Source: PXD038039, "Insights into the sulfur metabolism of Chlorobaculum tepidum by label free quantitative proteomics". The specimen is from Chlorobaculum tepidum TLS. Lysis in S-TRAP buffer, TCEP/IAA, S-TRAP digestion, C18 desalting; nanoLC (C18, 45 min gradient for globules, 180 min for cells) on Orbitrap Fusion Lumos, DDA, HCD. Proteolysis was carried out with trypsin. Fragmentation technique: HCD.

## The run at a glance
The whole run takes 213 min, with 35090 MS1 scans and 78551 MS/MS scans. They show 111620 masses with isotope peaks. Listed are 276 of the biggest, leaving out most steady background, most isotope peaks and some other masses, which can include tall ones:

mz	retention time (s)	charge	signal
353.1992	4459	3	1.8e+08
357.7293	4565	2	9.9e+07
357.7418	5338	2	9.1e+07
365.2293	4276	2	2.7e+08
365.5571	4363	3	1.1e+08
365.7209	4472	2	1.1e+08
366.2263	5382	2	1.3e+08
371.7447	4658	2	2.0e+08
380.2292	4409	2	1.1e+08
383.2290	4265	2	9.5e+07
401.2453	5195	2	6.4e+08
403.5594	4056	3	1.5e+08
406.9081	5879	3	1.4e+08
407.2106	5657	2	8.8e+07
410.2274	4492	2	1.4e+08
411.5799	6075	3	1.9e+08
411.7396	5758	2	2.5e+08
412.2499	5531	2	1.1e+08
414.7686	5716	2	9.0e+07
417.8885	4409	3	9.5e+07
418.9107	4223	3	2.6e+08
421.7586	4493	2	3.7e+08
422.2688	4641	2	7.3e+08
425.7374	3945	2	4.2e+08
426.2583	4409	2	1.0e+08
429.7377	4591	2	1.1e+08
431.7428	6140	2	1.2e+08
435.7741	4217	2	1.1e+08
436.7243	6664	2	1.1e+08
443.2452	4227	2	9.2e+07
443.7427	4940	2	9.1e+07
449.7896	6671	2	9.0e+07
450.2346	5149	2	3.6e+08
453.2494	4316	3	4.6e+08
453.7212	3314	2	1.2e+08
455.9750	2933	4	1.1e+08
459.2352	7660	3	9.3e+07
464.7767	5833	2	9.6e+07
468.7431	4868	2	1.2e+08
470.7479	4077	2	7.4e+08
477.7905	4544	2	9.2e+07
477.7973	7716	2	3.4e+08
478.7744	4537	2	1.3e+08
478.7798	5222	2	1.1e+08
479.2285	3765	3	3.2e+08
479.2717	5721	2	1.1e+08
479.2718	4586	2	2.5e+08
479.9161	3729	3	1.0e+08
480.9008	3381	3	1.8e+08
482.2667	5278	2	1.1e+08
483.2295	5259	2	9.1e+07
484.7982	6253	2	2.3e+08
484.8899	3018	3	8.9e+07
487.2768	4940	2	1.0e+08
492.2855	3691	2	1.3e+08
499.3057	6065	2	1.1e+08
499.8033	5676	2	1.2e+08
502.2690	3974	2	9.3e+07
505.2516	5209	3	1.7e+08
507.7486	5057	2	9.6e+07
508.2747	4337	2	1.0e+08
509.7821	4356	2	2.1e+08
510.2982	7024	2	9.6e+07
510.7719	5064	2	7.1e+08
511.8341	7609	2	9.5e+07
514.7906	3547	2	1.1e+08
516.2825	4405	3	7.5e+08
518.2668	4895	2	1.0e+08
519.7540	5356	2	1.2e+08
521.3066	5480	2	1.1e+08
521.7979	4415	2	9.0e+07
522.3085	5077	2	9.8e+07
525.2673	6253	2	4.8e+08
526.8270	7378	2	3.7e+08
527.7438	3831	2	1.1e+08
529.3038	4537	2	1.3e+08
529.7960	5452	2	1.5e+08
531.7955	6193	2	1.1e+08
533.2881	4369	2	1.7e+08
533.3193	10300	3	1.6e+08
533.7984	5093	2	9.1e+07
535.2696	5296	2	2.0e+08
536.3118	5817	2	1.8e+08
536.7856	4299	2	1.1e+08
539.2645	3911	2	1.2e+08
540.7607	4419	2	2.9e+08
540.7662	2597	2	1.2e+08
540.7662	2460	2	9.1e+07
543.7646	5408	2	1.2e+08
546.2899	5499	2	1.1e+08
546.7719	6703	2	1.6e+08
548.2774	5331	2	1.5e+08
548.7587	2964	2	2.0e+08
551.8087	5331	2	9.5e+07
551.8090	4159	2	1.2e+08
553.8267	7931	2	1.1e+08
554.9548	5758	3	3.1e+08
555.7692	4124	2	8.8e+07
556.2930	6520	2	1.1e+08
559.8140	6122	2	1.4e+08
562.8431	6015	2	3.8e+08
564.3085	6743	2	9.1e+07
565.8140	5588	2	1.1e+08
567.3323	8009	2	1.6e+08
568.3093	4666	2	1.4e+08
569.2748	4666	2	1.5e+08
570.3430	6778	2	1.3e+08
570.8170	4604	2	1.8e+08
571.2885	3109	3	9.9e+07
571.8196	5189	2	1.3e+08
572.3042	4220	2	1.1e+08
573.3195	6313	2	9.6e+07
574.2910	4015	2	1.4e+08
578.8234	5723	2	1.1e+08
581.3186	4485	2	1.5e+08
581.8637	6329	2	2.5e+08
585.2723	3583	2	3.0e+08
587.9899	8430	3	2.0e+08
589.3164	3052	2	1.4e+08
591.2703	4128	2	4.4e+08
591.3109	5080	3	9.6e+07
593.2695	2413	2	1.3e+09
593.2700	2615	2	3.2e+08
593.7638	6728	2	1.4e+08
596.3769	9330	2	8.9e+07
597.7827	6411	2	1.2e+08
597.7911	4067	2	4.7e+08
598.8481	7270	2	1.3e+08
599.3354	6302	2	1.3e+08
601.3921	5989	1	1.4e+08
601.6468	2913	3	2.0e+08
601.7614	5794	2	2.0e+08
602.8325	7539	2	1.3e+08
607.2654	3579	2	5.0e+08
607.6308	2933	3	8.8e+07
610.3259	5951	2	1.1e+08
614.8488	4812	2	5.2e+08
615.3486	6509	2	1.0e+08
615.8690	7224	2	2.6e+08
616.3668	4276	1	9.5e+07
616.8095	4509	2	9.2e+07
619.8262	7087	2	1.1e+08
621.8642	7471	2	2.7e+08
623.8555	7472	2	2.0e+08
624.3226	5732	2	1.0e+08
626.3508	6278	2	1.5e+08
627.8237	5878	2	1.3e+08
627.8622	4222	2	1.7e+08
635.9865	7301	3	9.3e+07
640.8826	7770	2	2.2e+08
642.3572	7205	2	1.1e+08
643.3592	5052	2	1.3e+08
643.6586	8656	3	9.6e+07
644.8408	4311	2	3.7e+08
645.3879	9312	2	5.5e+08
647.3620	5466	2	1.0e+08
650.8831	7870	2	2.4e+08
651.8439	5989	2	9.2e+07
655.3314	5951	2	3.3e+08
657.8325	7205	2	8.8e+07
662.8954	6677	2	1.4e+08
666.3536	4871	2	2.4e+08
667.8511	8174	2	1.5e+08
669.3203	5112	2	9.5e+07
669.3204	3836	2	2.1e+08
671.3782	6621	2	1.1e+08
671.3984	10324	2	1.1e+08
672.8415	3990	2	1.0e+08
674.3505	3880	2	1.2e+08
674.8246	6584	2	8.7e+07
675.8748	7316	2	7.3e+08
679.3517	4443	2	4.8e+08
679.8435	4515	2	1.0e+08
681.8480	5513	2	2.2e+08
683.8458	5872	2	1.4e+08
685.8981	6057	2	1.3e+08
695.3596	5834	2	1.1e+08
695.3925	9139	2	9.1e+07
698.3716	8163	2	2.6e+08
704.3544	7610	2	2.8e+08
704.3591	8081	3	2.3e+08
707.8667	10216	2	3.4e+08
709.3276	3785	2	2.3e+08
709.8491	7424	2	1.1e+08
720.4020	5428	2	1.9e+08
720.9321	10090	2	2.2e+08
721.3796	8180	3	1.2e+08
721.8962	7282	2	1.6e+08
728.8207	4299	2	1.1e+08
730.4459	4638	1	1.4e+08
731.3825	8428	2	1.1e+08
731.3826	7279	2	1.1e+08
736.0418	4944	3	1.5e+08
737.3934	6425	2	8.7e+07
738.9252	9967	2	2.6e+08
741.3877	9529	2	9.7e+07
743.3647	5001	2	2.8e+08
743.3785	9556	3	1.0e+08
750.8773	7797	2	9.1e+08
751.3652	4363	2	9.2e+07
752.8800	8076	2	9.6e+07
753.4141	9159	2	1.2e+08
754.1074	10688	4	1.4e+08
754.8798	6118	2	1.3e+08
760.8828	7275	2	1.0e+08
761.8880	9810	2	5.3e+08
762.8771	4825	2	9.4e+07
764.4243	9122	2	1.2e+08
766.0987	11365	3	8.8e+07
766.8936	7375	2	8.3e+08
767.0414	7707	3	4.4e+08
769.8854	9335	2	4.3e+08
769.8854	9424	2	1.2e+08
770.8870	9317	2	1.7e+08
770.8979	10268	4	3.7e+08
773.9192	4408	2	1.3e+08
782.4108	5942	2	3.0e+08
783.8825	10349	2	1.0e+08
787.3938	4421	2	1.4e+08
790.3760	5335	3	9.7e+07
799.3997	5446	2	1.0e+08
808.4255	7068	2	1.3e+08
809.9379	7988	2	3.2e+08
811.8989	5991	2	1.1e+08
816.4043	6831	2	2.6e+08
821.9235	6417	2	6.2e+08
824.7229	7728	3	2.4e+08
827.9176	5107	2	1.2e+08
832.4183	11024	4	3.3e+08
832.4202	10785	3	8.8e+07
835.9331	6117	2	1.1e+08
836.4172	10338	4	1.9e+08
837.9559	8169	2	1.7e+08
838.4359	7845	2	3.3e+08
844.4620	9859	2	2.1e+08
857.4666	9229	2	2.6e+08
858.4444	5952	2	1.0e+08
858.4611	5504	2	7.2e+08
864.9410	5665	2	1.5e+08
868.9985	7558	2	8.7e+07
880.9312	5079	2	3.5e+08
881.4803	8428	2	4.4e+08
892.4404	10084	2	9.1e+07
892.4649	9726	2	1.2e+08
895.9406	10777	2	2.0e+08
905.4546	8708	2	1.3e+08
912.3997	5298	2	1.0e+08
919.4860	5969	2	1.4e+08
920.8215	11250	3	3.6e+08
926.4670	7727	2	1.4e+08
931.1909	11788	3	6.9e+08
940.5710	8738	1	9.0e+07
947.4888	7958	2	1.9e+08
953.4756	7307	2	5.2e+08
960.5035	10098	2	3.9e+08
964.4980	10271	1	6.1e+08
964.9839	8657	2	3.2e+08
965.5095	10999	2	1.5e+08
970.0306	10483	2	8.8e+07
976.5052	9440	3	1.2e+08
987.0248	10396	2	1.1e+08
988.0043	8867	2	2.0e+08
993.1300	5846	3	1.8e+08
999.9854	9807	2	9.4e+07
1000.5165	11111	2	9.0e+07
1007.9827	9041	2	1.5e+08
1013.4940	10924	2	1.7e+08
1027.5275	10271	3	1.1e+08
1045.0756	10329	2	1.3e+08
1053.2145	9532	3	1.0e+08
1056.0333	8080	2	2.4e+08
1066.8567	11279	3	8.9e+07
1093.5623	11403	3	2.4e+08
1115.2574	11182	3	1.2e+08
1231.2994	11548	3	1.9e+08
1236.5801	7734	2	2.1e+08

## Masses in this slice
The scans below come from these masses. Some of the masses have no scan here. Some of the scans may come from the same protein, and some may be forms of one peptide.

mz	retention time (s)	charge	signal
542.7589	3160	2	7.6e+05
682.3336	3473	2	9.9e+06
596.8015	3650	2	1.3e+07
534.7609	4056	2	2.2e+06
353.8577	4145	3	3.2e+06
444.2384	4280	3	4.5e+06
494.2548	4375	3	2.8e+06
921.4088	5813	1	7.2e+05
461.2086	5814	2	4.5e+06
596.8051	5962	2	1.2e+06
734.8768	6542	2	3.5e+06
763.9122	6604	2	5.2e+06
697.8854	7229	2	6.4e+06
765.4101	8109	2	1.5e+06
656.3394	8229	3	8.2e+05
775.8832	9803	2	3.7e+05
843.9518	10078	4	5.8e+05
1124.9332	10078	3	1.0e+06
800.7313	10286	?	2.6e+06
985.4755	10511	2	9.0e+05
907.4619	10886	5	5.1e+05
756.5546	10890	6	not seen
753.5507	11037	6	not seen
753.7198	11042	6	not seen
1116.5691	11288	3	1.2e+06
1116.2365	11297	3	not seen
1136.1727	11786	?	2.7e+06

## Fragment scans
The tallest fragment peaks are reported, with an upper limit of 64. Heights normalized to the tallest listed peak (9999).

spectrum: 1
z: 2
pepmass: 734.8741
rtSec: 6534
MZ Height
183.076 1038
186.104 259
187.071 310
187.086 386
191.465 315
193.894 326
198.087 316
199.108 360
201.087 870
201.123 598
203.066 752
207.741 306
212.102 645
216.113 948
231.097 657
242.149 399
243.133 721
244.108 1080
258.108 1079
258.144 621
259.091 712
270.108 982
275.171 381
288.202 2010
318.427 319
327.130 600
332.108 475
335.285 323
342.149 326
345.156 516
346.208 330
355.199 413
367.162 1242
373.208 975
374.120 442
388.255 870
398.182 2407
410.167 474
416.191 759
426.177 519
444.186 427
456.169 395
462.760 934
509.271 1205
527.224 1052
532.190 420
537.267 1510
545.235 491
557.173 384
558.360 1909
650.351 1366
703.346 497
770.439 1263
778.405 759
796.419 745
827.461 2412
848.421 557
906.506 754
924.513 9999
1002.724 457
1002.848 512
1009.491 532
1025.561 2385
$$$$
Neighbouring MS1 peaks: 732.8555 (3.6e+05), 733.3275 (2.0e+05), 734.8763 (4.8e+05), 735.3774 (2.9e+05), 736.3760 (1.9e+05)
Peak assignments: 275.171 -> y2+ | 388.255 -> y3+ | 558.360 -> y5+ | 770.439 -> y7+ | 827.461 -> y8+ | 924.513 -> y9+ | 462.760 -> y9++ | 1025.561 -> y10+ | 201.087 -> b2+ | 258.108 -> b3+ | 444.186 -> b4+ | 545.235 -> b5+ | 258.144 -> y2-NH3+ | 906.506 -> y9-H2O+ | 183.076 -> b2-H2O+ | 426.177 -> b4-H2O+ | 527.224 -> b5-H2O+ | 416.191 -> a4+ | 199.108 -> int(TP) | 216.113 -> int(GW-CO) | 242.149 -> int(LQ) | 244.108 -> int(GW) | 270.108 -> int(GPD) | 327.130 -> int(GPDG) | 345.156 -> int(GWT) | 367.162 -> int(PGPD) | 537.267 -> int(PGPDGI)
Possible sequences:
- EAGWTPGPDGILQK, probability 99%
Source protein: Peptide ABC transporter, periplasmic peptide-binding protein, putative (CT1420, Q8KCJ8)

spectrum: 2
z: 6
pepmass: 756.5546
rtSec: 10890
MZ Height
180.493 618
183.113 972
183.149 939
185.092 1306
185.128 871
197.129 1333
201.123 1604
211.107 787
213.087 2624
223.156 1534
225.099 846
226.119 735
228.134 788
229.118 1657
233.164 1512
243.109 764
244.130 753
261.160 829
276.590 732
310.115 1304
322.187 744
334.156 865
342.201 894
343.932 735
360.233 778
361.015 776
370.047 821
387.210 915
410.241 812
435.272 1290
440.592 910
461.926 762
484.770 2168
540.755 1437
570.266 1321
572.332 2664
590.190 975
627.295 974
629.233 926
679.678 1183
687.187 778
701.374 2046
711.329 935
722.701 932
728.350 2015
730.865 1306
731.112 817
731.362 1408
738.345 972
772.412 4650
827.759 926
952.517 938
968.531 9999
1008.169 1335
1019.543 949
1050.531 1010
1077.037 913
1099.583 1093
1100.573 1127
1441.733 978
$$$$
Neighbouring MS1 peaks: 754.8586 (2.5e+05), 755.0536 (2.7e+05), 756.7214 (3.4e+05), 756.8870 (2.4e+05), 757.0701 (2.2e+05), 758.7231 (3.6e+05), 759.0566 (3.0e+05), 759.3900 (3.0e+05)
Peak assignments: 322.187 -> y2+ | 435.272 -> y3+ | 572.332 -> y4+ | 701.374 -> y5+ | 772.412 -> y6+ | 968.531 -> y8+ | 484.770 -> y8++ | 1099.583 -> y9+ | 1441.733 -> y12+
Possible sequences:
- AVETPDDKTLVLHFNKPM(ox)AENIVLDHFNDLMPVAEHLFR as its M+2 isotope, probability 50%
Source protein: Peptide ABC transporter, periplasmic peptide-binding protein, putative (CT1420, Q8KCJ8), if the peptide is right

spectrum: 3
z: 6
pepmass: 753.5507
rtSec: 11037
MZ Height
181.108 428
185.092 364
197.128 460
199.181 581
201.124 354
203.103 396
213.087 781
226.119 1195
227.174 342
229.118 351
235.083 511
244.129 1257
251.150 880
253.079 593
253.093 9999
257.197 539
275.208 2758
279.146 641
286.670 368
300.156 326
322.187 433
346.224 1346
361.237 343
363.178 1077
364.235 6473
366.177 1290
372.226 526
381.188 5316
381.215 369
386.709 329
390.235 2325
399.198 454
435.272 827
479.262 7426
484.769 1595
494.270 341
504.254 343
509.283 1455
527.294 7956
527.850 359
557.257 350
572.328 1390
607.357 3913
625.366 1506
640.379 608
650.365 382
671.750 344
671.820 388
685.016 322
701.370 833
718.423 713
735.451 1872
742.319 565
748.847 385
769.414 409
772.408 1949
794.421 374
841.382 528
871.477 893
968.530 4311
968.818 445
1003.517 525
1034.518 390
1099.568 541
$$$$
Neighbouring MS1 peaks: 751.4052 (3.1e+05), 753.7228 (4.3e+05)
Peak assignments: 322.187 -> y2+ | 435.272 -> y3+ | 572.328 -> y4+ | 286.670 -> y4++ | 701.370 -> y5+ | 772.408 -> y6+ | 386.709 -> y6++ | 871.477 -> y7+ | 968.530 -> y8+ | 484.769 -> y8++ | 1099.568 -> y9+ | 685.016 -> y17+++ | 300.156 -> b3+
Possible sequences:
- AVETPDDKTLVLHFNKPMAENIVLDHFNDLMPVAEHLFR, probability 90%
Source protein: Peptide ABC transporter, periplasmic peptide-binding protein, putative (CT1420, Q8KCJ8)

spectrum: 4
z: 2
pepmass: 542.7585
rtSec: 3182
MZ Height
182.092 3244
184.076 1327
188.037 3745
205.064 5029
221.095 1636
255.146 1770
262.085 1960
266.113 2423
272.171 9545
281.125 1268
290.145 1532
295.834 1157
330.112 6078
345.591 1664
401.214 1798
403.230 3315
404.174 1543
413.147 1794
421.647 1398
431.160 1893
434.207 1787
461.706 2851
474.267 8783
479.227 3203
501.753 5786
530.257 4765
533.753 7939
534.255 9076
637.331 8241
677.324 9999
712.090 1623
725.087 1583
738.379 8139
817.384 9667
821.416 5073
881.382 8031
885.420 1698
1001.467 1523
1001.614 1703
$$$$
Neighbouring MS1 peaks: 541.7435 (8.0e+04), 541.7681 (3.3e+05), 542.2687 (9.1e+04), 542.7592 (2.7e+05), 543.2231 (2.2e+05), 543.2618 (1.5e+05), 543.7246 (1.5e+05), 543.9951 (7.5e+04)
Peak assignments: 290.145 -> y2+ | 403.230 -> y3+ | 474.267 -> y4+ | 637.331 -> y5+ | 738.379 -> y6+ | 885.420 -> y7+ | 821.416 -> y7-CH4SO+ | 434.207 -> y7-H2O++ | 182.092 -> b2-H2O+ | 330.112 -> b3-NH3+ | 431.160 -> b4-NH3+ | 533.753 -> prec-H2O++ | 534.255 -> prec-H2O++ isotope
Possible sequences:
- QAM(ox)TYAIDR, probability 99%
Source protein: Peptide ABC transporter, periplasmic peptide-binding protein, putative (CT1420, Q8KCJ8)
Looks chimeric with: GM(ox)GM(ox)FEEPR, 2+, precursor 543.22. Ions: 205.064 -> b2+ | 262.085 -> b3+ | 272.171 -> y2+ | 401.214 -> y3+ | 530.257 -> y4+ | 677.324 -> y5+ | 881.382 -> y7+

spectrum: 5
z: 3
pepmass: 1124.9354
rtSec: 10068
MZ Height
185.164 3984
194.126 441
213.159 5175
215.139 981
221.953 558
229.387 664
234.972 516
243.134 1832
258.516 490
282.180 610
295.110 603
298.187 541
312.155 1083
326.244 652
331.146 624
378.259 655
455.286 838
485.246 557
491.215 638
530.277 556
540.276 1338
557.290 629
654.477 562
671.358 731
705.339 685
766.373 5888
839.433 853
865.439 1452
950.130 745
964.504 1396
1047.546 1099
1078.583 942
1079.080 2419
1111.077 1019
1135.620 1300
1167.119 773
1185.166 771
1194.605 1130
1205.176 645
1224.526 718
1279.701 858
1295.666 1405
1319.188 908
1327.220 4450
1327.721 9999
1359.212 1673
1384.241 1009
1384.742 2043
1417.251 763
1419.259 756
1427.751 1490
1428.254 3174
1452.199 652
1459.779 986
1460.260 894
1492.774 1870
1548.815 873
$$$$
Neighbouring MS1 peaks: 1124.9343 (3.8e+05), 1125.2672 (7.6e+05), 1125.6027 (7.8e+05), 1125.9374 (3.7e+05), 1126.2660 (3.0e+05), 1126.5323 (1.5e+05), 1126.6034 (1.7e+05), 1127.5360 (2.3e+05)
Peak assignments: 540.276 -> y4+ | 766.373 -> y6+ | 865.439 -> y7+ | 964.504 -> y8+ | 1167.119 -> y21++ | 1359.212 -> y25++ | 213.159 -> b2+ | 326.244 -> b3+ | 455.286 -> b4+ | 1417.251 -> b27++ | 1047.546 -> y9-CH4SO+ | 1295.666 -> y11-CH4SO+ | 1327.220 -> y25-CH4SO++ | 185.164 -> a2+ | 282.180 -> int(PAL) | 491.215 -> int(PEYT) | 1327.721 -> y25-CH4SO++ isotope
Possible sequences:
- LVLESNPTSVLPRPAASPALTFM(ox)VVPEYTTR, probability 90%
Source protein: Peptide ABC transporter, periplasmic peptide-binding protein, putative (CT1420, Q8KCJ8)

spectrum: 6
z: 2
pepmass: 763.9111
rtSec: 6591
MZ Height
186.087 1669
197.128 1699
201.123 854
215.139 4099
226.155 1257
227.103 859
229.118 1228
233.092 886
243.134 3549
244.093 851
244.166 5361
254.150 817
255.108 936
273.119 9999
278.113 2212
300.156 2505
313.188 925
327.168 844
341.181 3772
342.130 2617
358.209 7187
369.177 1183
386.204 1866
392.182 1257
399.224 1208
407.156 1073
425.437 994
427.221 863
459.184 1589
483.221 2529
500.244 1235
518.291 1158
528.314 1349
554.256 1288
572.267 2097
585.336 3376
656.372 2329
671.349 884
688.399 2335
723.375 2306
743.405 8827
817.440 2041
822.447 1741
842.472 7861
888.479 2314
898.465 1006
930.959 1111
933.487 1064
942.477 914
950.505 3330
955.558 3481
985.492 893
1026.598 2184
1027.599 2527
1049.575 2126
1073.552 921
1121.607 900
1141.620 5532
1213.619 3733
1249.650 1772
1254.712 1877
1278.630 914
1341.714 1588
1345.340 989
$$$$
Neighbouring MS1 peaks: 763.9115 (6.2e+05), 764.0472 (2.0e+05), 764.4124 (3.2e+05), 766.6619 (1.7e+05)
Peak assignments: 244.166 -> y2+ | 358.209 -> y3+ | 528.314 -> y5+ | 585.336 -> y6+ | 656.372 -> y7+ | 743.405 -> y8+ | 842.472 -> y9+ | 955.558 -> y10+ | 1026.598 -> y11+ | 1141.620 -> y12+ | 1254.712 -> y13+ | 273.119 -> b3+ | 386.204 -> b4+ | 572.267 -> b6+ | 226.155 -> y2-H2O+ | 341.181 -> y3-NH3+ | 255.108 -> b3-H2O+ | 369.177 -> b4-NH3+ | 483.221 -> b5-H2O+ | 554.256 -> b6-H2O+ | 186.087 -> int(GQ) | 201.123 -> int(ID-CO) | 229.118 -> int(ID) | 300.156 -> int(IDA) | 399.224 -> int(DALV) | 1027.599 -> y11+ isotope
Possible sequences:
- SGQIDALVSAGGINPK, probability 99%
Source protein: Peptide ABC transporter, periplasmic peptide-binding protein, putative (CT1420, Q8KCJ8)

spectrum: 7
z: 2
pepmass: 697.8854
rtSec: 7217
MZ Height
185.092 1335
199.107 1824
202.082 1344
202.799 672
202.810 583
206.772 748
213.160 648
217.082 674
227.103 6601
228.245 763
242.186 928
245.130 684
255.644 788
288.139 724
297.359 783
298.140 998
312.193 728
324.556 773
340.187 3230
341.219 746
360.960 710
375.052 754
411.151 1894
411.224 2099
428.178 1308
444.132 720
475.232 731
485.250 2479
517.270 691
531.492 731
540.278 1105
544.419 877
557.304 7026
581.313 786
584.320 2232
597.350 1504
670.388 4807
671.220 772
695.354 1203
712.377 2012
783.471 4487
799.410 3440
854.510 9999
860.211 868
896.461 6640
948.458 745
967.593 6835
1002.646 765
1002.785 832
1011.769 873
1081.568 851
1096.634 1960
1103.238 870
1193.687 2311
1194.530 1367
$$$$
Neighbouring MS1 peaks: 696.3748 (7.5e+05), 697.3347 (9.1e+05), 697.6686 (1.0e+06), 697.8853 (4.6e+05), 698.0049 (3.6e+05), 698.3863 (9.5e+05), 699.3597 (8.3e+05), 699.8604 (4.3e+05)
Peak assignments: 557.304 -> y5+ | 670.388 -> y6+ | 783.471 -> y7+ | 854.510 -> y8+ | 967.593 -> y9+ | 1096.634 -> y10+ | 1193.687 -> y11+ | 597.350 -> y11++ | 202.082 -> b2+ | 428.178 -> b4+ | 540.278 -> y5-NH3+ | 411.151 -> b4-NH3+ | 199.107 -> int(PE-CO) | 227.103 -> int(PE) | 340.187 -> int(PEI) | 411.224 -> int(PEIA)
Possible sequences:
- SNPEIAIIPVADR, probability 99%
Source protein: Peptide ABC transporter, periplasmic peptide-binding protein, putative (CT1420, Q8KCJ8)
Looks chimeric with: LKEMLYGDEDPSQVYFR, 3+, precursor 697.34. Ions: 242.186 -> b2+ | 485.250 -> y3+ | 584.320 -> y4+ | 712.377 -> y5+ | 799.410 -> y6+ | 896.461 -> y7+ | 1194.530 -> b10+

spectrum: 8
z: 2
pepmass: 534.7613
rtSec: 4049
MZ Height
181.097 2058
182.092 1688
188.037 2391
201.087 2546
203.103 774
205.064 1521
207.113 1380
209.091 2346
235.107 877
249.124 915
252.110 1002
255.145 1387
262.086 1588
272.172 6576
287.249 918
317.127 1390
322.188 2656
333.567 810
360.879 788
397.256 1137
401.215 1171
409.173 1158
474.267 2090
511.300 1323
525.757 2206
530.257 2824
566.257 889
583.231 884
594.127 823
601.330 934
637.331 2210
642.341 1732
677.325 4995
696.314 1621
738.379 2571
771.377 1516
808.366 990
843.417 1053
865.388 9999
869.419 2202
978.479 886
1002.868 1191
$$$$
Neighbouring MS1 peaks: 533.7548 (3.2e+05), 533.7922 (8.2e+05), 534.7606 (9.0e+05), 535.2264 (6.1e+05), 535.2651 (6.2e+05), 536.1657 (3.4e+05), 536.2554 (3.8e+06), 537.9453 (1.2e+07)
Compared with scan 4, the neutral mass is about 15.99 Da lighter. Shared peaks include that scan's y4+, y5+ and y6+. Moved by the same mass: scan 4's y7+ to 869.419.
Peak assignments: 474.267 -> y4+ | 637.331 -> y5+ | 738.379 -> y6+ | 869.419 -> y7+ | 182.092 -> b2-H2O+ | 525.757 -> prec-H2O++
Possible sequences:
- QAMTYAIDR, probability 99%
Source protein: Peptide ABC transporter, periplasmic peptide-binding protein, putative (CT1420, Q8KCJ8)
Looks chimeric with: GM(ox)GMFEEPR, 2+, precursor 535.23. Ions: 205.064 -> b2+ | 262.086 -> b3+ | 272.172 -> y2+ | 401.215 -> y3+ | 530.257 -> y4+ | 677.325 -> y5+ | 808.366 -> y6+ | 865.388 -> y7+

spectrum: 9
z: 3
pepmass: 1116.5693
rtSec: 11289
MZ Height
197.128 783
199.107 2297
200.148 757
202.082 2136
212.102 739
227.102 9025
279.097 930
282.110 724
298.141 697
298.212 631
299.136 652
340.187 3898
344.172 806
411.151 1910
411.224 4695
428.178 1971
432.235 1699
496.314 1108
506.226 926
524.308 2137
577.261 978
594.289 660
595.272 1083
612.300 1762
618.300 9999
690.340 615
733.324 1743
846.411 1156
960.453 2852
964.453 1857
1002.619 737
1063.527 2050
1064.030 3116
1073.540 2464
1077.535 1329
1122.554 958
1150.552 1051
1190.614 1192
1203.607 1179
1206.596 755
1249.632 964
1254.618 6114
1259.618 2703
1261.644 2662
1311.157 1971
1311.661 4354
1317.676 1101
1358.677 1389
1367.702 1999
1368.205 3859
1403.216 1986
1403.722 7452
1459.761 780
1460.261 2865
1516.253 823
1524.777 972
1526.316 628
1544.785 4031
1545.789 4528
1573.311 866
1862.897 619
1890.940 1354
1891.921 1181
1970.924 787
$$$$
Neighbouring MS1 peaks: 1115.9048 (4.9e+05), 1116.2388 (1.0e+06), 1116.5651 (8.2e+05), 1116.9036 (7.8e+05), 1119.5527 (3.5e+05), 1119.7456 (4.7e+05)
Peak assignments: 432.235 -> y3+ | 618.300 -> y5+ | 733.324 -> y6+ | 846.411 -> y7+ | 960.453 -> y8+ | 1073.540 -> y9+ | 1259.618 -> y10+ | 1358.677 -> y11+ | 1544.785 -> y13+ | 1063.527 -> y17++ | 1254.618 -> y21++ | 1311.157 -> y22++ | 1367.702 -> y23++ | 1403.216 -> y24++ | 1459.761 -> y25++ | 202.082 -> b2+ | 299.136 -> b3+ | 428.178 -> b4+ | 612.300 -> b6+ | 344.172 -> y2-NH3+ | 282.110 -> b3-NH3+ | 411.151 -> b4-NH3+ | 594.289 -> b6-H2O+ | 595.272 -> b6-NH3+ | 197.128 -> int(PV) | 199.107 -> int(PE-CO) | 212.102 -> int(NP) | 227.102 -> int(PE) | 298.212 -> int(IAI) | 340.187 -> int(PEI) | 411.224 -> int(PEIA) | 524.308 -> int(PEIAI) | 1064.030 -> y17++ isotope | 1311.661 -> y22++ isotope | 1368.205 -> y23++ isotope | 1403.722 -> y24++ isotope | 1460.261 -> y25++ isotope | 1545.789 -> y13+ isotope
Possible sequences:
- SNPEIAIIPVADRYFDSVVWLNIDGEAWR as its M+2 isotope, probability 99%
Source protein: Peptide ABC transporter, periplasmic peptide-binding protein, putative (CT1420, Q8KCJ8)

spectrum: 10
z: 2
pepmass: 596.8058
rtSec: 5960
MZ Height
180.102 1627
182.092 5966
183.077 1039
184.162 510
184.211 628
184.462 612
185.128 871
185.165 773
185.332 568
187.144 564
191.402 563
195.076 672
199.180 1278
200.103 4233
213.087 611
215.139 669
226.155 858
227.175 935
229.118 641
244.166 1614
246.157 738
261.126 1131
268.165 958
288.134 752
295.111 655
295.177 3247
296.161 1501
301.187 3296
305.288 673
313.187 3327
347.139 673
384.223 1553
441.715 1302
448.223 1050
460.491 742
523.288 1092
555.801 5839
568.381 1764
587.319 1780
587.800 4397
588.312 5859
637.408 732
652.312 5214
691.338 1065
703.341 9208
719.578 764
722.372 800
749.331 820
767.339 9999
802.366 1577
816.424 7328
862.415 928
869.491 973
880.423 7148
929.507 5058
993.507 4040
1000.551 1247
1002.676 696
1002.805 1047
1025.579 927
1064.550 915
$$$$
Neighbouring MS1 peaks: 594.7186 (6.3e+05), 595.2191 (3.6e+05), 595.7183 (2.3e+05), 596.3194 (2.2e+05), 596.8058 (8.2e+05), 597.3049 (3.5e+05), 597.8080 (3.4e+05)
Peak assignments: 244.166 -> y2+ | 301.187 -> y3+ | 448.223 -> y4+ | 652.312 -> y6+ | 767.339 -> y7+ | 880.423 -> y8+ | 993.507 -> y9+ | 1064.550 -> y10+ | 200.103 -> b2+ | 313.187 -> b3+ | 226.155 -> y2-H2O+ | 384.223 -> y4-CH4SO+ | 588.312 -> y6-CH4SO+ | 703.341 -> y7-CH4SO+ | 749.331 -> y7-H2O+ | 816.424 -> y8-CH4SO+ | 862.415 -> y8-H2O+ | 929.507 -> y9-CH4SO+ | 1000.551 -> y10-CH4SO+ | 182.092 -> b2-H2O+ | 183.077 -> b2-NH3+ | 295.177 -> b3-H2O+ | 296.161 -> b3-NH3+ | 523.288 -> b5-H2O+ | 587.800 -> prec-H2O++ | 185.128 -> int(AI) | 199.180 -> int(II-CO) | 227.175 -> int(II) | 229.118 -> int(ID) | 295.111 -> int(FM(ox))
Possible sequences:
- QAIIDGFM(ox)GPK, probability 99%
Source protein: Peptide ABC transporter, periplasmic peptide-binding protein, putative (CT1420, Q8KCJ8)

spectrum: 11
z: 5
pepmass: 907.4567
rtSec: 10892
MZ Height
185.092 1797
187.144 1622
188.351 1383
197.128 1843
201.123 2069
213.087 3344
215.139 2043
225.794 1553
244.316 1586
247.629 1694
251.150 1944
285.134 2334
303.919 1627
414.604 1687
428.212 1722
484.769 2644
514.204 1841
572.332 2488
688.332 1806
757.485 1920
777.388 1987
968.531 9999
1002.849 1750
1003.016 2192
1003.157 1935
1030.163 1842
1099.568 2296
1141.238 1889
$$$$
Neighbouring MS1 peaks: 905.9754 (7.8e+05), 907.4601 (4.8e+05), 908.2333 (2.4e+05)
Peak assignments: 572.332 -> y4+ | 968.531 -> y8+ | 484.769 -> y8++ | 1099.568 -> y9+ | 428.212 -> int(AENI) | 514.204 -> int(DHFN)
Possible sequences:
- AVETPDDKTLVLHFN(deam)KPM(ox)AENIVLDHFNDLMPVAEHLFR, probability 20%
- AVETPDDKTLVLHFNKPM(ox)AEN(deam)IVLDHFNDLMPVAEHLFR, probability 20%
- AVETPDDKTLVLHFNKPM(ox)AENIVLDHFN(deam)DLMPVAEHLFR, probability 20%
Source protein: Peptide ABC transporter, periplasmic peptide-binding protein, putative (CT1420, Q8KCJ8), if the peptide is right

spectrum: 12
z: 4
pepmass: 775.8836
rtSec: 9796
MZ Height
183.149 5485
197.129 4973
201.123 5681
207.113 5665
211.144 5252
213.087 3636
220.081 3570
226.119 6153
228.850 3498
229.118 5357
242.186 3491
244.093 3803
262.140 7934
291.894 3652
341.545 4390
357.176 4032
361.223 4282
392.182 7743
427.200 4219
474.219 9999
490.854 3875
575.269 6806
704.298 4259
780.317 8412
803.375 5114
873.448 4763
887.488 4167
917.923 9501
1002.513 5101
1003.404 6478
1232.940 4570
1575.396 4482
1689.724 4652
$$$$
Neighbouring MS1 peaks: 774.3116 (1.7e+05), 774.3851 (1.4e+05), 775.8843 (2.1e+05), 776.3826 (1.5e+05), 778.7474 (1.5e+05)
Peak assignments: 262.140 -> y2+ | 474.219 -> y4+ | 575.269 -> y5+ | 803.375 -> y7+ | 1002.513 -> y9+ | 917.923 -> y17++ | 244.093 -> b2+ | 780.317 -> b6-H2O+ | 392.182 -> int(DYL)
Possible sequences:
- QDYLYDLLLKPDGSVDFDKAVETPDDK as its M+1 isotope, probability 90%
Source protein: Peptide ABC transporter, periplasmic peptide-binding protein, putative (CT1420, Q8KCJ8)

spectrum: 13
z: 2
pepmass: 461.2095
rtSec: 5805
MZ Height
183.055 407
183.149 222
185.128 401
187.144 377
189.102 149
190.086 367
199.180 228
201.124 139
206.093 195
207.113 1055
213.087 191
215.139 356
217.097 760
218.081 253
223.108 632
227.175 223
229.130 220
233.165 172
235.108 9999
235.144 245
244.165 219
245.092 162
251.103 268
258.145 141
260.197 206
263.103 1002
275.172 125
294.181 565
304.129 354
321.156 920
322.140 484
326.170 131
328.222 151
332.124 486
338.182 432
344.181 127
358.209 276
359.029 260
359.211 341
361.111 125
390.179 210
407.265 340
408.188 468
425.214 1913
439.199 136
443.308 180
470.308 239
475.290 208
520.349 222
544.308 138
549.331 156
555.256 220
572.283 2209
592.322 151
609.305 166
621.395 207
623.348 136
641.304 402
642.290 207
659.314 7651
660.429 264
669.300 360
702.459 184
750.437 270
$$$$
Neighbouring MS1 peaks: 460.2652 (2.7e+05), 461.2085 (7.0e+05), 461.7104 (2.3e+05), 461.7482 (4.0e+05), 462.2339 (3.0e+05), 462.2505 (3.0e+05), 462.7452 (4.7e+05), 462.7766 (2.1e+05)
Peak assignments: 338.182 -> y2+ | 425.214 -> y3+ | 572.283 -> y4+ | 659.314 -> y5+ | 263.103 -> b2+ | 321.156 -> y2-NH3+ | 408.188 -> y3-NH3+ | 555.256 -> y4-NH3+ | 641.304 -> y5-H2O+ | 642.290 -> y5-NH3+ | 245.092 -> b2-H2O+ | 332.124 -> b3-H2O+ | 235.108 -> a2+ | 322.140 -> a3+ | 223.108 -> int(SY-CO) | 251.103 -> int(SY)
Possible sequences:
- DFSFSYR, probability 99%
Source protein: Peptide ABC transporter, periplasmic peptide-binding protein, putative (CT1420, Q8KCJ8)

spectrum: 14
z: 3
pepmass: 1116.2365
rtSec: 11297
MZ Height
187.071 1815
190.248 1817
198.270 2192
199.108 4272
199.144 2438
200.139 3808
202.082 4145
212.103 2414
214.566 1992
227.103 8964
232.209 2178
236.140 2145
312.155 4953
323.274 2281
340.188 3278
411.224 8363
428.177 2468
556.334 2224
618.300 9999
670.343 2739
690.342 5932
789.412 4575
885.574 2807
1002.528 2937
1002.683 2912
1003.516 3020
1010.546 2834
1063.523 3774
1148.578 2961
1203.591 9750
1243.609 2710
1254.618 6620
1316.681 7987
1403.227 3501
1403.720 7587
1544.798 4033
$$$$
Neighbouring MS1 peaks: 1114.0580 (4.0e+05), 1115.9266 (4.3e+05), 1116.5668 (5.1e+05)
Peak assignments: 618.300 -> y5+ | 1544.798 -> y13+ | 1063.523 -> y17++ | 1254.618 -> y21++ | 1403.227 -> y24++ | 202.082 -> b2+ | 428.177 -> b4+ | 340.188 -> int(PEI) | 411.224 -> int(PEIA) | 1403.720 -> y24++ isotope
Possible sequences:
- SNPEIAIIPVADRYFDSVVWLNIDGEAWR as its M+1 isotope, probability 90%
Source protein: Peptide ABC transporter, periplasmic peptide-binding protein, putative (CT1420, Q8KCJ8)

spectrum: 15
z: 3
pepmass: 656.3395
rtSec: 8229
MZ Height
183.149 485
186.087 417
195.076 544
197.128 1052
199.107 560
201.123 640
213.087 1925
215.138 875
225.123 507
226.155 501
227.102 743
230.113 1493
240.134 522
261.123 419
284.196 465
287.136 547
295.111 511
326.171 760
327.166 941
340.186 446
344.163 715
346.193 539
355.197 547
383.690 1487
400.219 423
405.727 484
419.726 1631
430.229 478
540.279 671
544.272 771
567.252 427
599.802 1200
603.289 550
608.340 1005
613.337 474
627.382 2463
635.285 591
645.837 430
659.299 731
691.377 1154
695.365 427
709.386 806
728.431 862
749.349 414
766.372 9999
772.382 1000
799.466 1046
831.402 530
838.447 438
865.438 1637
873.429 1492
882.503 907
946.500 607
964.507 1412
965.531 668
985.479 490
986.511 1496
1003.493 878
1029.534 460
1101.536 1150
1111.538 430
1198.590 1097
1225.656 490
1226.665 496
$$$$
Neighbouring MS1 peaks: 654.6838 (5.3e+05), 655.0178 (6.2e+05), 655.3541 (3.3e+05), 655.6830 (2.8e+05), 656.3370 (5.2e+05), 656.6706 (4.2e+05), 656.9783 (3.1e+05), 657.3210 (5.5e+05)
Relative to scan 5, the neutral mass is about 1405.79 Da lighter. Recurring here: that scan's y4+, y6+, y7+ and y8+.
Peak assignments: 540.279 -> y4+ | 766.372 -> y6+ | 383.690 -> y6++ | 865.438 -> y7+ | 964.507 -> y8+ | 1111.538 -> y9+ | 240.134 -> b3+ | 327.166 -> b4+ | 608.340 -> b7+ | 709.386 -> b8+ | 1003.493 -> b10+ | 749.349 -> y6-NH3+ | 946.500 -> y8-H2O+ | 691.377 -> b8-H2O+ | 838.447 -> b9-H2O+ | 985.479 -> b10-H2O+ | 230.113 -> int(AAS) | 326.171 -> int(VPE)
Possible sequences:
- PAASPALTFM(ox)VVPEYTTR, probability 90%
Source protein: Peptide ABC transporter, periplasmic peptide-binding protein, putative (CT1420, Q8KCJ8)

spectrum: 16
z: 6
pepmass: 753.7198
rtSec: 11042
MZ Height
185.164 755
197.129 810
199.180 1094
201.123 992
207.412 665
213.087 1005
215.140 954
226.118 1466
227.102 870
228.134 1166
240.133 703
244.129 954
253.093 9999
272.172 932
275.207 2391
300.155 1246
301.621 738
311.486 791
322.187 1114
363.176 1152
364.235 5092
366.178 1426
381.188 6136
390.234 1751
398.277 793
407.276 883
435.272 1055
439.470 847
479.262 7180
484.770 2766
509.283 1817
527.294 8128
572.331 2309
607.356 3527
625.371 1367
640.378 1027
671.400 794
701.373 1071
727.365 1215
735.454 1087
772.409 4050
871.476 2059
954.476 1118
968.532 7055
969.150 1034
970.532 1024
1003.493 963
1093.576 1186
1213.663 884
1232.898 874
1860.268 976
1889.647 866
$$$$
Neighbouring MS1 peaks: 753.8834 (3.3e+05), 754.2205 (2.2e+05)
Peak assignments: 322.187 -> y2+ | 435.272 -> y3+ | 572.331 -> y4+ | 701.373 -> y5+ | 772.409 -> y6+ | 871.476 -> y7+ | 968.532 -> y8+ | 484.770 -> y8++ | 300.155 -> b3+ | 366.178 -> int(LDH)
Possible sequences:
- AVETPDDKTLVLHFNKPMAENIVLDHFNDLMPVAEHLFR as its M+1 isotope, probability 55%
Source protein: Peptide ABC transporter, periplasmic peptide-binding protein, putative (CT1420, Q8KCJ8), if the peptide is right

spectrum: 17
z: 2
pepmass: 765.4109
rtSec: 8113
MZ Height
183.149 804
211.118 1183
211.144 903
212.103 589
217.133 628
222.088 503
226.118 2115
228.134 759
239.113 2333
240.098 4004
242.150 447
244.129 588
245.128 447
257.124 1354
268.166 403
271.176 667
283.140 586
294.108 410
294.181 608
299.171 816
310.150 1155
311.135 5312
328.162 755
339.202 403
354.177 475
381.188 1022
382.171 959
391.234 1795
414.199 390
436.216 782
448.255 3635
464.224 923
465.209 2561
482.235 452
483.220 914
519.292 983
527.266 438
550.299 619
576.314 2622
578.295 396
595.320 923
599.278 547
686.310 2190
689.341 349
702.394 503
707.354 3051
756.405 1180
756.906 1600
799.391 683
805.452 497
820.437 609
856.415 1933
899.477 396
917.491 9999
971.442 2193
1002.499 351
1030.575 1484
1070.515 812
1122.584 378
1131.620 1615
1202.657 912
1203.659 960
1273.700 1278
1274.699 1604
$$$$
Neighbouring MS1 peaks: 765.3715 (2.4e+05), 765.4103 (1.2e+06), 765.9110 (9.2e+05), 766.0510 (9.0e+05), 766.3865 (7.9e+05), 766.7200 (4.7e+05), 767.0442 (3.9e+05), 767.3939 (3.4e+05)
Peak assignments: 294.181 -> y2+ | 391.234 -> y3+ | 448.255 -> y4+ | 519.292 -> y5+ | 576.314 -> y6+ | 707.354 -> y7+ | 354.177 -> y7++ | 820.437 -> y8+ | 917.491 -> y9+ | 1030.575 -> y10+ | 1131.620 -> y11+ | 1202.657 -> y12+ | 1273.700 -> y13+ | 257.124 -> b2+ | 328.162 -> b3+ | 239.113 -> b2-H2O+ | 240.098 -> b2-NH3+ | 310.150 -> b3-H2O+ | 311.135 -> b3-NH3+ | 381.188 -> b4-H2O+ | 382.171 -> b4-NH3+ | 482.235 -> b5-H2O+ | 483.220 -> b5-NH3+ | 595.320 -> b6-H2O+ | 805.452 -> b8-H2O+ | 756.405 -> prec-H2O++ | 183.149 -> int(LP-CO) | 211.144 -> int(LP) | 217.133 -> int(PF-CO) | 226.118 -> int(AGP) | 244.129 -> int(AAT) | 245.128 -> int(PF) | 283.140 -> int(GAGP) | 527.266 -> int(PIMGAG) | 756.906 -> prec-H2O++ isotope | 1203.659 -> y12+ isotope | 1274.699 -> y13+ isotope
Possible sequences:
- QQAATLPIMGAGPFK, probability 99%
Source protein: Peptide ABC transporter, periplasmic peptide-binding protein, putative (CT1420, Q8KCJ8)
Looks chimeric with: LGGAIDAVVGAGSGTVDGLSYSSSR, 3+, precursor 766.05. Ions: 228.134 -> b3+ | 299.171 -> b4+ | 436.216 -> y4+ | 599.278 -> y5+ | 686.310 -> y6+ | 799.391 -> y7+ | 856.415 -> y8+ | 971.442 -> y9+ | 1070.515 -> y10+

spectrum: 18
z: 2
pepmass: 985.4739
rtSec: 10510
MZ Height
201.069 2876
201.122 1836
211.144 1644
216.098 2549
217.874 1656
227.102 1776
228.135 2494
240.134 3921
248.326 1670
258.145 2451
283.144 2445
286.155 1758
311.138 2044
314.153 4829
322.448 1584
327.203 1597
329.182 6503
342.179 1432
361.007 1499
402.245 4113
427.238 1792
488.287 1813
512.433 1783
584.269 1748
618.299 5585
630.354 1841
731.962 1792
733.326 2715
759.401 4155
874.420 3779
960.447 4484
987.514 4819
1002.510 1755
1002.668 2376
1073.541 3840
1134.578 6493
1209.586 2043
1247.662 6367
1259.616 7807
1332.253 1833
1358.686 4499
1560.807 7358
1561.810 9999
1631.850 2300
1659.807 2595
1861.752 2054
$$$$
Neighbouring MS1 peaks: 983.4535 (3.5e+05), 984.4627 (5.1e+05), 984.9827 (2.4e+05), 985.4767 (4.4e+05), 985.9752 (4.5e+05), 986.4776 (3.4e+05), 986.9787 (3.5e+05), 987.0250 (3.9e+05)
Peak assignments: 618.299 -> y5+ | 733.326 -> y6+ | 960.447 -> y8+ | 1073.541 -> y9+ | 1259.616 -> y10+ | 1358.686 -> y11+ | 1659.807 -> y14+ | 311.138 -> b2+ | 283.144 -> a2+
Possible sequences:
- YFDSVVWLNIDGEAWR, probability 90%
Source protein: Peptide ABC transporter, periplasmic peptide-binding protein, putative (CT1420, Q8KCJ8)

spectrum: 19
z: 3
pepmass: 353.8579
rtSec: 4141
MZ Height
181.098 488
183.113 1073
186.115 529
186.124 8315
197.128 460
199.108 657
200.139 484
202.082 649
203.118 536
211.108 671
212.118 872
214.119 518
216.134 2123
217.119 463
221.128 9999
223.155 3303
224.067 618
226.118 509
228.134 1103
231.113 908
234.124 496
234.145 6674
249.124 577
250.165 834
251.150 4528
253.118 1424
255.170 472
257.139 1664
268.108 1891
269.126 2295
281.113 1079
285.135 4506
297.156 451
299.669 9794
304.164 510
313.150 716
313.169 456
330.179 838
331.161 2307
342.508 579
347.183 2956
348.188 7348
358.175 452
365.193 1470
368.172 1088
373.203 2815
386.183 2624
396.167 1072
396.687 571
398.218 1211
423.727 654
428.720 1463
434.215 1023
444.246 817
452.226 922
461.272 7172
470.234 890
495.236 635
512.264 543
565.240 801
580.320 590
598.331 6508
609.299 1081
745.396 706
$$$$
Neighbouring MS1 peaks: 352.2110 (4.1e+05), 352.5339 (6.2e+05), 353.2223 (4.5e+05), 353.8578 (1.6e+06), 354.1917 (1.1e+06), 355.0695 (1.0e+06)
Peak assignments: 234.145 -> y2+ | 348.188 -> y3+ | 461.272 -> y4+ | 598.331 -> y5+ | 299.669 -> y5++ | 745.396 -> y6+ | 373.203 -> y6++ | 423.727 -> y7++ | 214.119 -> b2+ | 216.134 -> y2-H2O+ | 217.119 -> y2-NH3+ | 330.179 -> y3-H2O+ | 331.161 -> y3-NH3+ | 444.246 -> y4-NH3+ | 580.320 -> y5-H2O+ | 297.156 -> b3-H2O+ | 186.124 -> a2+ | 200.139 -> int(LN-CO) | 202.082 -> int(NS) | 221.128 -> int(TF-CO) | 223.155 -> int(HL-CO) | 228.134 -> int(LN) | 231.113 -> int(TF-H2O) | 249.124 -> int(TF) | 251.150 -> int(HL) | 257.139 -> int(FH-CO) | 285.135 -> int(FH) | 365.193 -> int(HLN) | 368.172 -> int(TFH-H2O) | 386.183 -> int(TFH) | 398.218 -> int(FHL) | 452.226 -> int(HLNS) | 512.264 -> int(FHLN)
Possible sequences:
- NVTFHLNSK, probability 99%
Source protein: Peptide ABC transporter, periplasmic peptide-binding protein, putative (CT1420, Q8KCJ8)

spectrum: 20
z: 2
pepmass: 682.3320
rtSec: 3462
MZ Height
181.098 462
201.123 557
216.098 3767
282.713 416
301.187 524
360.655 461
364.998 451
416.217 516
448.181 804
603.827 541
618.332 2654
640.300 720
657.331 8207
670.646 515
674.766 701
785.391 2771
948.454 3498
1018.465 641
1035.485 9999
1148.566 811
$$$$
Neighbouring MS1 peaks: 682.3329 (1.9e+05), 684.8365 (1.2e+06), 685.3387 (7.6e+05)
Peak assignments: 657.331 -> y6+ | 785.391 -> y7+ | 948.454 -> y8+ | 1035.485 -> y9+ | 1148.566 -> y10+ | 216.098 -> b3+ | 416.217 -> b5+ | 640.300 -> y6-NH3+ | 1018.465 -> y9-NH3+ | 201.123 -> int(IS)
Possible sequences:
- SGAISYQPNAAER, probability 90%
Source protein: Peptide ABC transporter, periplasmic peptide-binding protein, putative (CT1420, Q8KCJ8)

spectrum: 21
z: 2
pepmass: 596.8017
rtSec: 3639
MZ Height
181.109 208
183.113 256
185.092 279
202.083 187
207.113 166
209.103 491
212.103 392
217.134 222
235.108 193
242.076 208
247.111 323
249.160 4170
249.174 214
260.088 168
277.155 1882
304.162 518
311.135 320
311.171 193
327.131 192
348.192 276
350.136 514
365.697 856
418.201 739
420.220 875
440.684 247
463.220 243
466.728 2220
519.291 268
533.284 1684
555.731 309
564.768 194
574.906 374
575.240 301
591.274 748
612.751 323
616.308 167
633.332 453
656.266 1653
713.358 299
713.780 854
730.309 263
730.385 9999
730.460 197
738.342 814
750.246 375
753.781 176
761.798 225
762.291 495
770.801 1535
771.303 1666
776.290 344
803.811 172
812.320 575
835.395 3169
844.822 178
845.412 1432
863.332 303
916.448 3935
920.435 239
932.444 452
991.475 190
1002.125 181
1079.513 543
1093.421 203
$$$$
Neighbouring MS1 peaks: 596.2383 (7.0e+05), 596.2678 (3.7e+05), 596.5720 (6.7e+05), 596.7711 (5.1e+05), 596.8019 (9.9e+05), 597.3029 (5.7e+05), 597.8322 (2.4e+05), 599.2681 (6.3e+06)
Peak assignments: 420.220 -> y4+ | 519.291 -> y5+ | 633.332 -> y6+ | 730.385 -> y7+ | 365.697 -> y7++ | 845.412 -> y8+ | 916.448 -> y9+ | 1079.513 -> y10+ | 277.155 -> b2+ | 348.192 -> b3+ | 463.220 -> b4+ | 616.308 -> y6-NH3+ | 713.358 -> y7-NH3+ | 249.160 -> a2+ | 207.113 -> int(YA-CO) | 212.103 -> int(PN) | 235.108 -> int(YA) | 311.171 -> int(PNV) | 327.131 -> int(DPN) | 350.136 -> int(YAD)
Possible sequences:
- LYADPNVASSR, probability 99%
Source protein: Peptide ABC transporter, periplasmic peptide-binding protein, putative (CT1420, Q8KCJ8)

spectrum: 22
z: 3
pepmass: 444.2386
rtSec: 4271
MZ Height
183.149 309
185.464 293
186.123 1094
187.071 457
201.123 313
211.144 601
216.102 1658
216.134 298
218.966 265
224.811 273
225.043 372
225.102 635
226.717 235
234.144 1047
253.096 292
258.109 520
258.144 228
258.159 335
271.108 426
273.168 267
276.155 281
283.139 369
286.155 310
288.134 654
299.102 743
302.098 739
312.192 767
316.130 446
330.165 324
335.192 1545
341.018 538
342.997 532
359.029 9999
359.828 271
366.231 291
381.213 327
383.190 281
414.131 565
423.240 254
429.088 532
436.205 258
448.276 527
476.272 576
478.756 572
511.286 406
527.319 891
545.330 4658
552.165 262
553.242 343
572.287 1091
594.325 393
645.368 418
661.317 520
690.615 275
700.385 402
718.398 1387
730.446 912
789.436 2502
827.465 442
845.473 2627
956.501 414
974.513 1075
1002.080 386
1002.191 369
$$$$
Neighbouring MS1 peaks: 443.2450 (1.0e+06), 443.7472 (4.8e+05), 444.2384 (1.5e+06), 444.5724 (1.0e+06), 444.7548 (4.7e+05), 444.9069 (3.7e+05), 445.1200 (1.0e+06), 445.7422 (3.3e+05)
Peak assignments: 234.144 -> y2+ | 335.192 -> y3+ | 448.276 -> y4+ | 545.330 -> y5+ | 273.168 -> y5++ | 730.446 -> y7+ | 845.473 -> y8+ | 423.240 -> y8++ | 974.513 -> y9+ | 216.134 -> y2-H2O+ | 527.319 -> y5-H2O+ | 827.465 -> y8-H2O+ | 956.501 -> y9-H2O+ | 478.756 -> y9-H2O++ | 572.287 -> y10-NH3++ | 302.098 -> int(EDG) | 312.192 -> int(PLT)
Possible sequences:
- AVWEDGKPLTSK, probability 99%
Source protein: Peptide ABC transporter, periplasmic peptide-binding protein, putative (CT1420, Q8KCJ8)

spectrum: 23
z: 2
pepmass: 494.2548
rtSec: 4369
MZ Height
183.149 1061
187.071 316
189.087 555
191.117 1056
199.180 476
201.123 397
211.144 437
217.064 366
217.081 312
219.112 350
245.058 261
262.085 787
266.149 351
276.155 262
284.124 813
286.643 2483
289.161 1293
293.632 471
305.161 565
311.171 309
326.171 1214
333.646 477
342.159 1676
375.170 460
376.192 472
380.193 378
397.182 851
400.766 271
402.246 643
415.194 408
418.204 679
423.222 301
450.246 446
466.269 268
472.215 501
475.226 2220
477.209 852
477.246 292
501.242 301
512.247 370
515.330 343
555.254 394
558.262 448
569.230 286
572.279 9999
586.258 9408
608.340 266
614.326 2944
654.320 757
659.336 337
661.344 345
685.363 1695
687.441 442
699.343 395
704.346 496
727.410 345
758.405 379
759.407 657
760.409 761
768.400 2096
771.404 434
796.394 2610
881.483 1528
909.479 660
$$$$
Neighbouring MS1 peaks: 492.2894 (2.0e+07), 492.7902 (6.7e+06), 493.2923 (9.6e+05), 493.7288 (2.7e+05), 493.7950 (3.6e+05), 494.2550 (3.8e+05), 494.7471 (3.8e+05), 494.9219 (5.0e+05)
Peak assignments: no ion series assigned
Possible sequences: not identified
Several fragments fit a peptide of similar m/z: GREENPLLPGEGGR, 3+, precursor 494.26. Ions: 289.161 -> y3+ | 418.204 -> y4+ | 472.215 -> b4+ | 475.226 -> y5+ | 572.279 -> y6+ | 586.258 -> b5+ | 685.363 -> y7+ | 796.394 -> b7+ | 909.479 -> b8+

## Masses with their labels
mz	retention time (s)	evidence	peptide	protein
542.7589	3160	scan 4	QAM(ox)TYAIDR	Peptide ABC transporter, periplasmic peptide-binding protein, putative (Q8KCJ8)
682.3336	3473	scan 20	SGAISYQPNAAER	Peptide ABC transporter, periplasmic peptide-binding protein, putative (Q8KCJ8)
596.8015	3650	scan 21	LYADPNVASSR	Peptide ABC transporter, periplasmic peptide-binding protein, putative (Q8KCJ8)
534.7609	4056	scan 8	QAMTYAIDR	Peptide ABC transporter, periplasmic peptide-binding protein, putative (Q8KCJ8)
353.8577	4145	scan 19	NVTFHLNSK	Peptide ABC transporter, periplasmic peptide-binding protein, putative (Q8KCJ8)
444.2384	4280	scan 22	AVWEDGKPLTSK	Peptide ABC transporter, periplasmic peptide-binding protein, putative (Q8KCJ8)
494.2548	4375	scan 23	unknown	-
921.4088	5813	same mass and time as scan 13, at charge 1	DFSFSYR	Peptide ABC transporter, periplasmic peptide-binding protein, putative (Q8KCJ8)
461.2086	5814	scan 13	DFSFSYR	Peptide ABC transporter, periplasmic peptide-binding protein, putative (Q8KCJ8)
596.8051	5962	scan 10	QAIIDGFM(ox)GPK	Peptide ABC transporter, periplasmic peptide-binding protein, putative (Q8KCJ8)
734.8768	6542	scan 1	EAGWTPGPDGILQK	Peptide ABC transporter, periplasmic peptide-binding protein, putative (Q8KCJ8)
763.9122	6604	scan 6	SGQIDALVSAGGINPK	Peptide ABC transporter, periplasmic peptide-binding protein, putative (Q8KCJ8)
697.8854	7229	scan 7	SNPEIAIIPVADR	Peptide ABC transporter, periplasmic peptide-binding protein, putative (Q8KCJ8)
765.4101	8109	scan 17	QQAATLPIMGAGPFK	Peptide ABC transporter, periplasmic peptide-binding protein, putative (Q8KCJ8)
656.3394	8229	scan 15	PAASPALTFM(ox)VVPEYTTR	Peptide ABC transporter, periplasmic peptide-binding protein, putative (Q8KCJ8)
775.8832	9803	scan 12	QDYLYDLLLKPDGSVDFDKAVETPDDK as its M+1 isotope	Peptide ABC transporter, periplasmic peptide-binding protein, putative (Q8KCJ8)
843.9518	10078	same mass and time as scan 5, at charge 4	LVLESNPTSVLPRPAASPALTFM(ox)VVPEYTTR	Peptide ABC transporter, periplasmic peptide-binding protein, putative (Q8KCJ8)
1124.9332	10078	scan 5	LVLESNPTSVLPRPAASPALTFM(ox)VVPEYTTR	Peptide ABC transporter, periplasmic peptide-binding protein, putative (Q8KCJ8)
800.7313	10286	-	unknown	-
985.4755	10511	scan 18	YFDSVVWLNIDGEAWR	Peptide ABC transporter, periplasmic peptide-binding protein, putative (Q8KCJ8)
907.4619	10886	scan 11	AVETPDDKTLVLHFN(deam)KPM(ox)AENIVLDHFNDLMPVAEHLFR (only a guess)	Peptide ABC transporter, periplasmic peptide-binding protein, putative (Q8KCJ8), if the peptide is right
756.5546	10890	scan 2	AVETPDDKTLVLHFNKPM(ox)AENIVLDHFNDLMPVAEHLFR as its M+2 isotope (uncertain)	Peptide ABC transporter, periplasmic peptide-binding protein, putative (Q8KCJ8), if the peptide is right
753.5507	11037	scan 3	AVETPDDKTLVLHFNKPMAENIVLDHFNDLMPVAEHLFR	Peptide ABC transporter, periplasmic peptide-binding protein, putative (Q8KCJ8)
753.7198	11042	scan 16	AVETPDDKTLVLHFNKPMAENIVLDHFNDLMPVAEHLFR as its M+1 isotope (uncertain)	Peptide ABC transporter, periplasmic peptide-binding protein, putative (Q8KCJ8), if the peptide is right
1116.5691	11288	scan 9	SNPEIAIIPVADRYFDSVVWLNIDGEAWR as its M+2 isotope	Peptide ABC transporter, periplasmic peptide-binding protein, putative (Q8KCJ8)
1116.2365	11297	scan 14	SNPEIAIIPVADRYFDSVVWLNIDGEAWR as its M+1 isotope	Peptide ABC transporter, periplasmic peptide-binding protein, putative (Q8KCJ8)
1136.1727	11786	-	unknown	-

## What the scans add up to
- Scans 1, 3, 4, 5, 6, 7, 8, 9, 10, 12, 13, 14, 15, 17, 18, 19, 20, 21 and 22: 17 peptides of Peptide ABC transporter, periplasmic peptide-binding protein, putative (CT1420, Q8KCJ8). These scans cover residues 88-100, 109-205, 214-228, 238-268, 274-289, 297-325, 343-362 and 399-412 of its 577 residues. Scans 2, 11 and 16 may belong here too.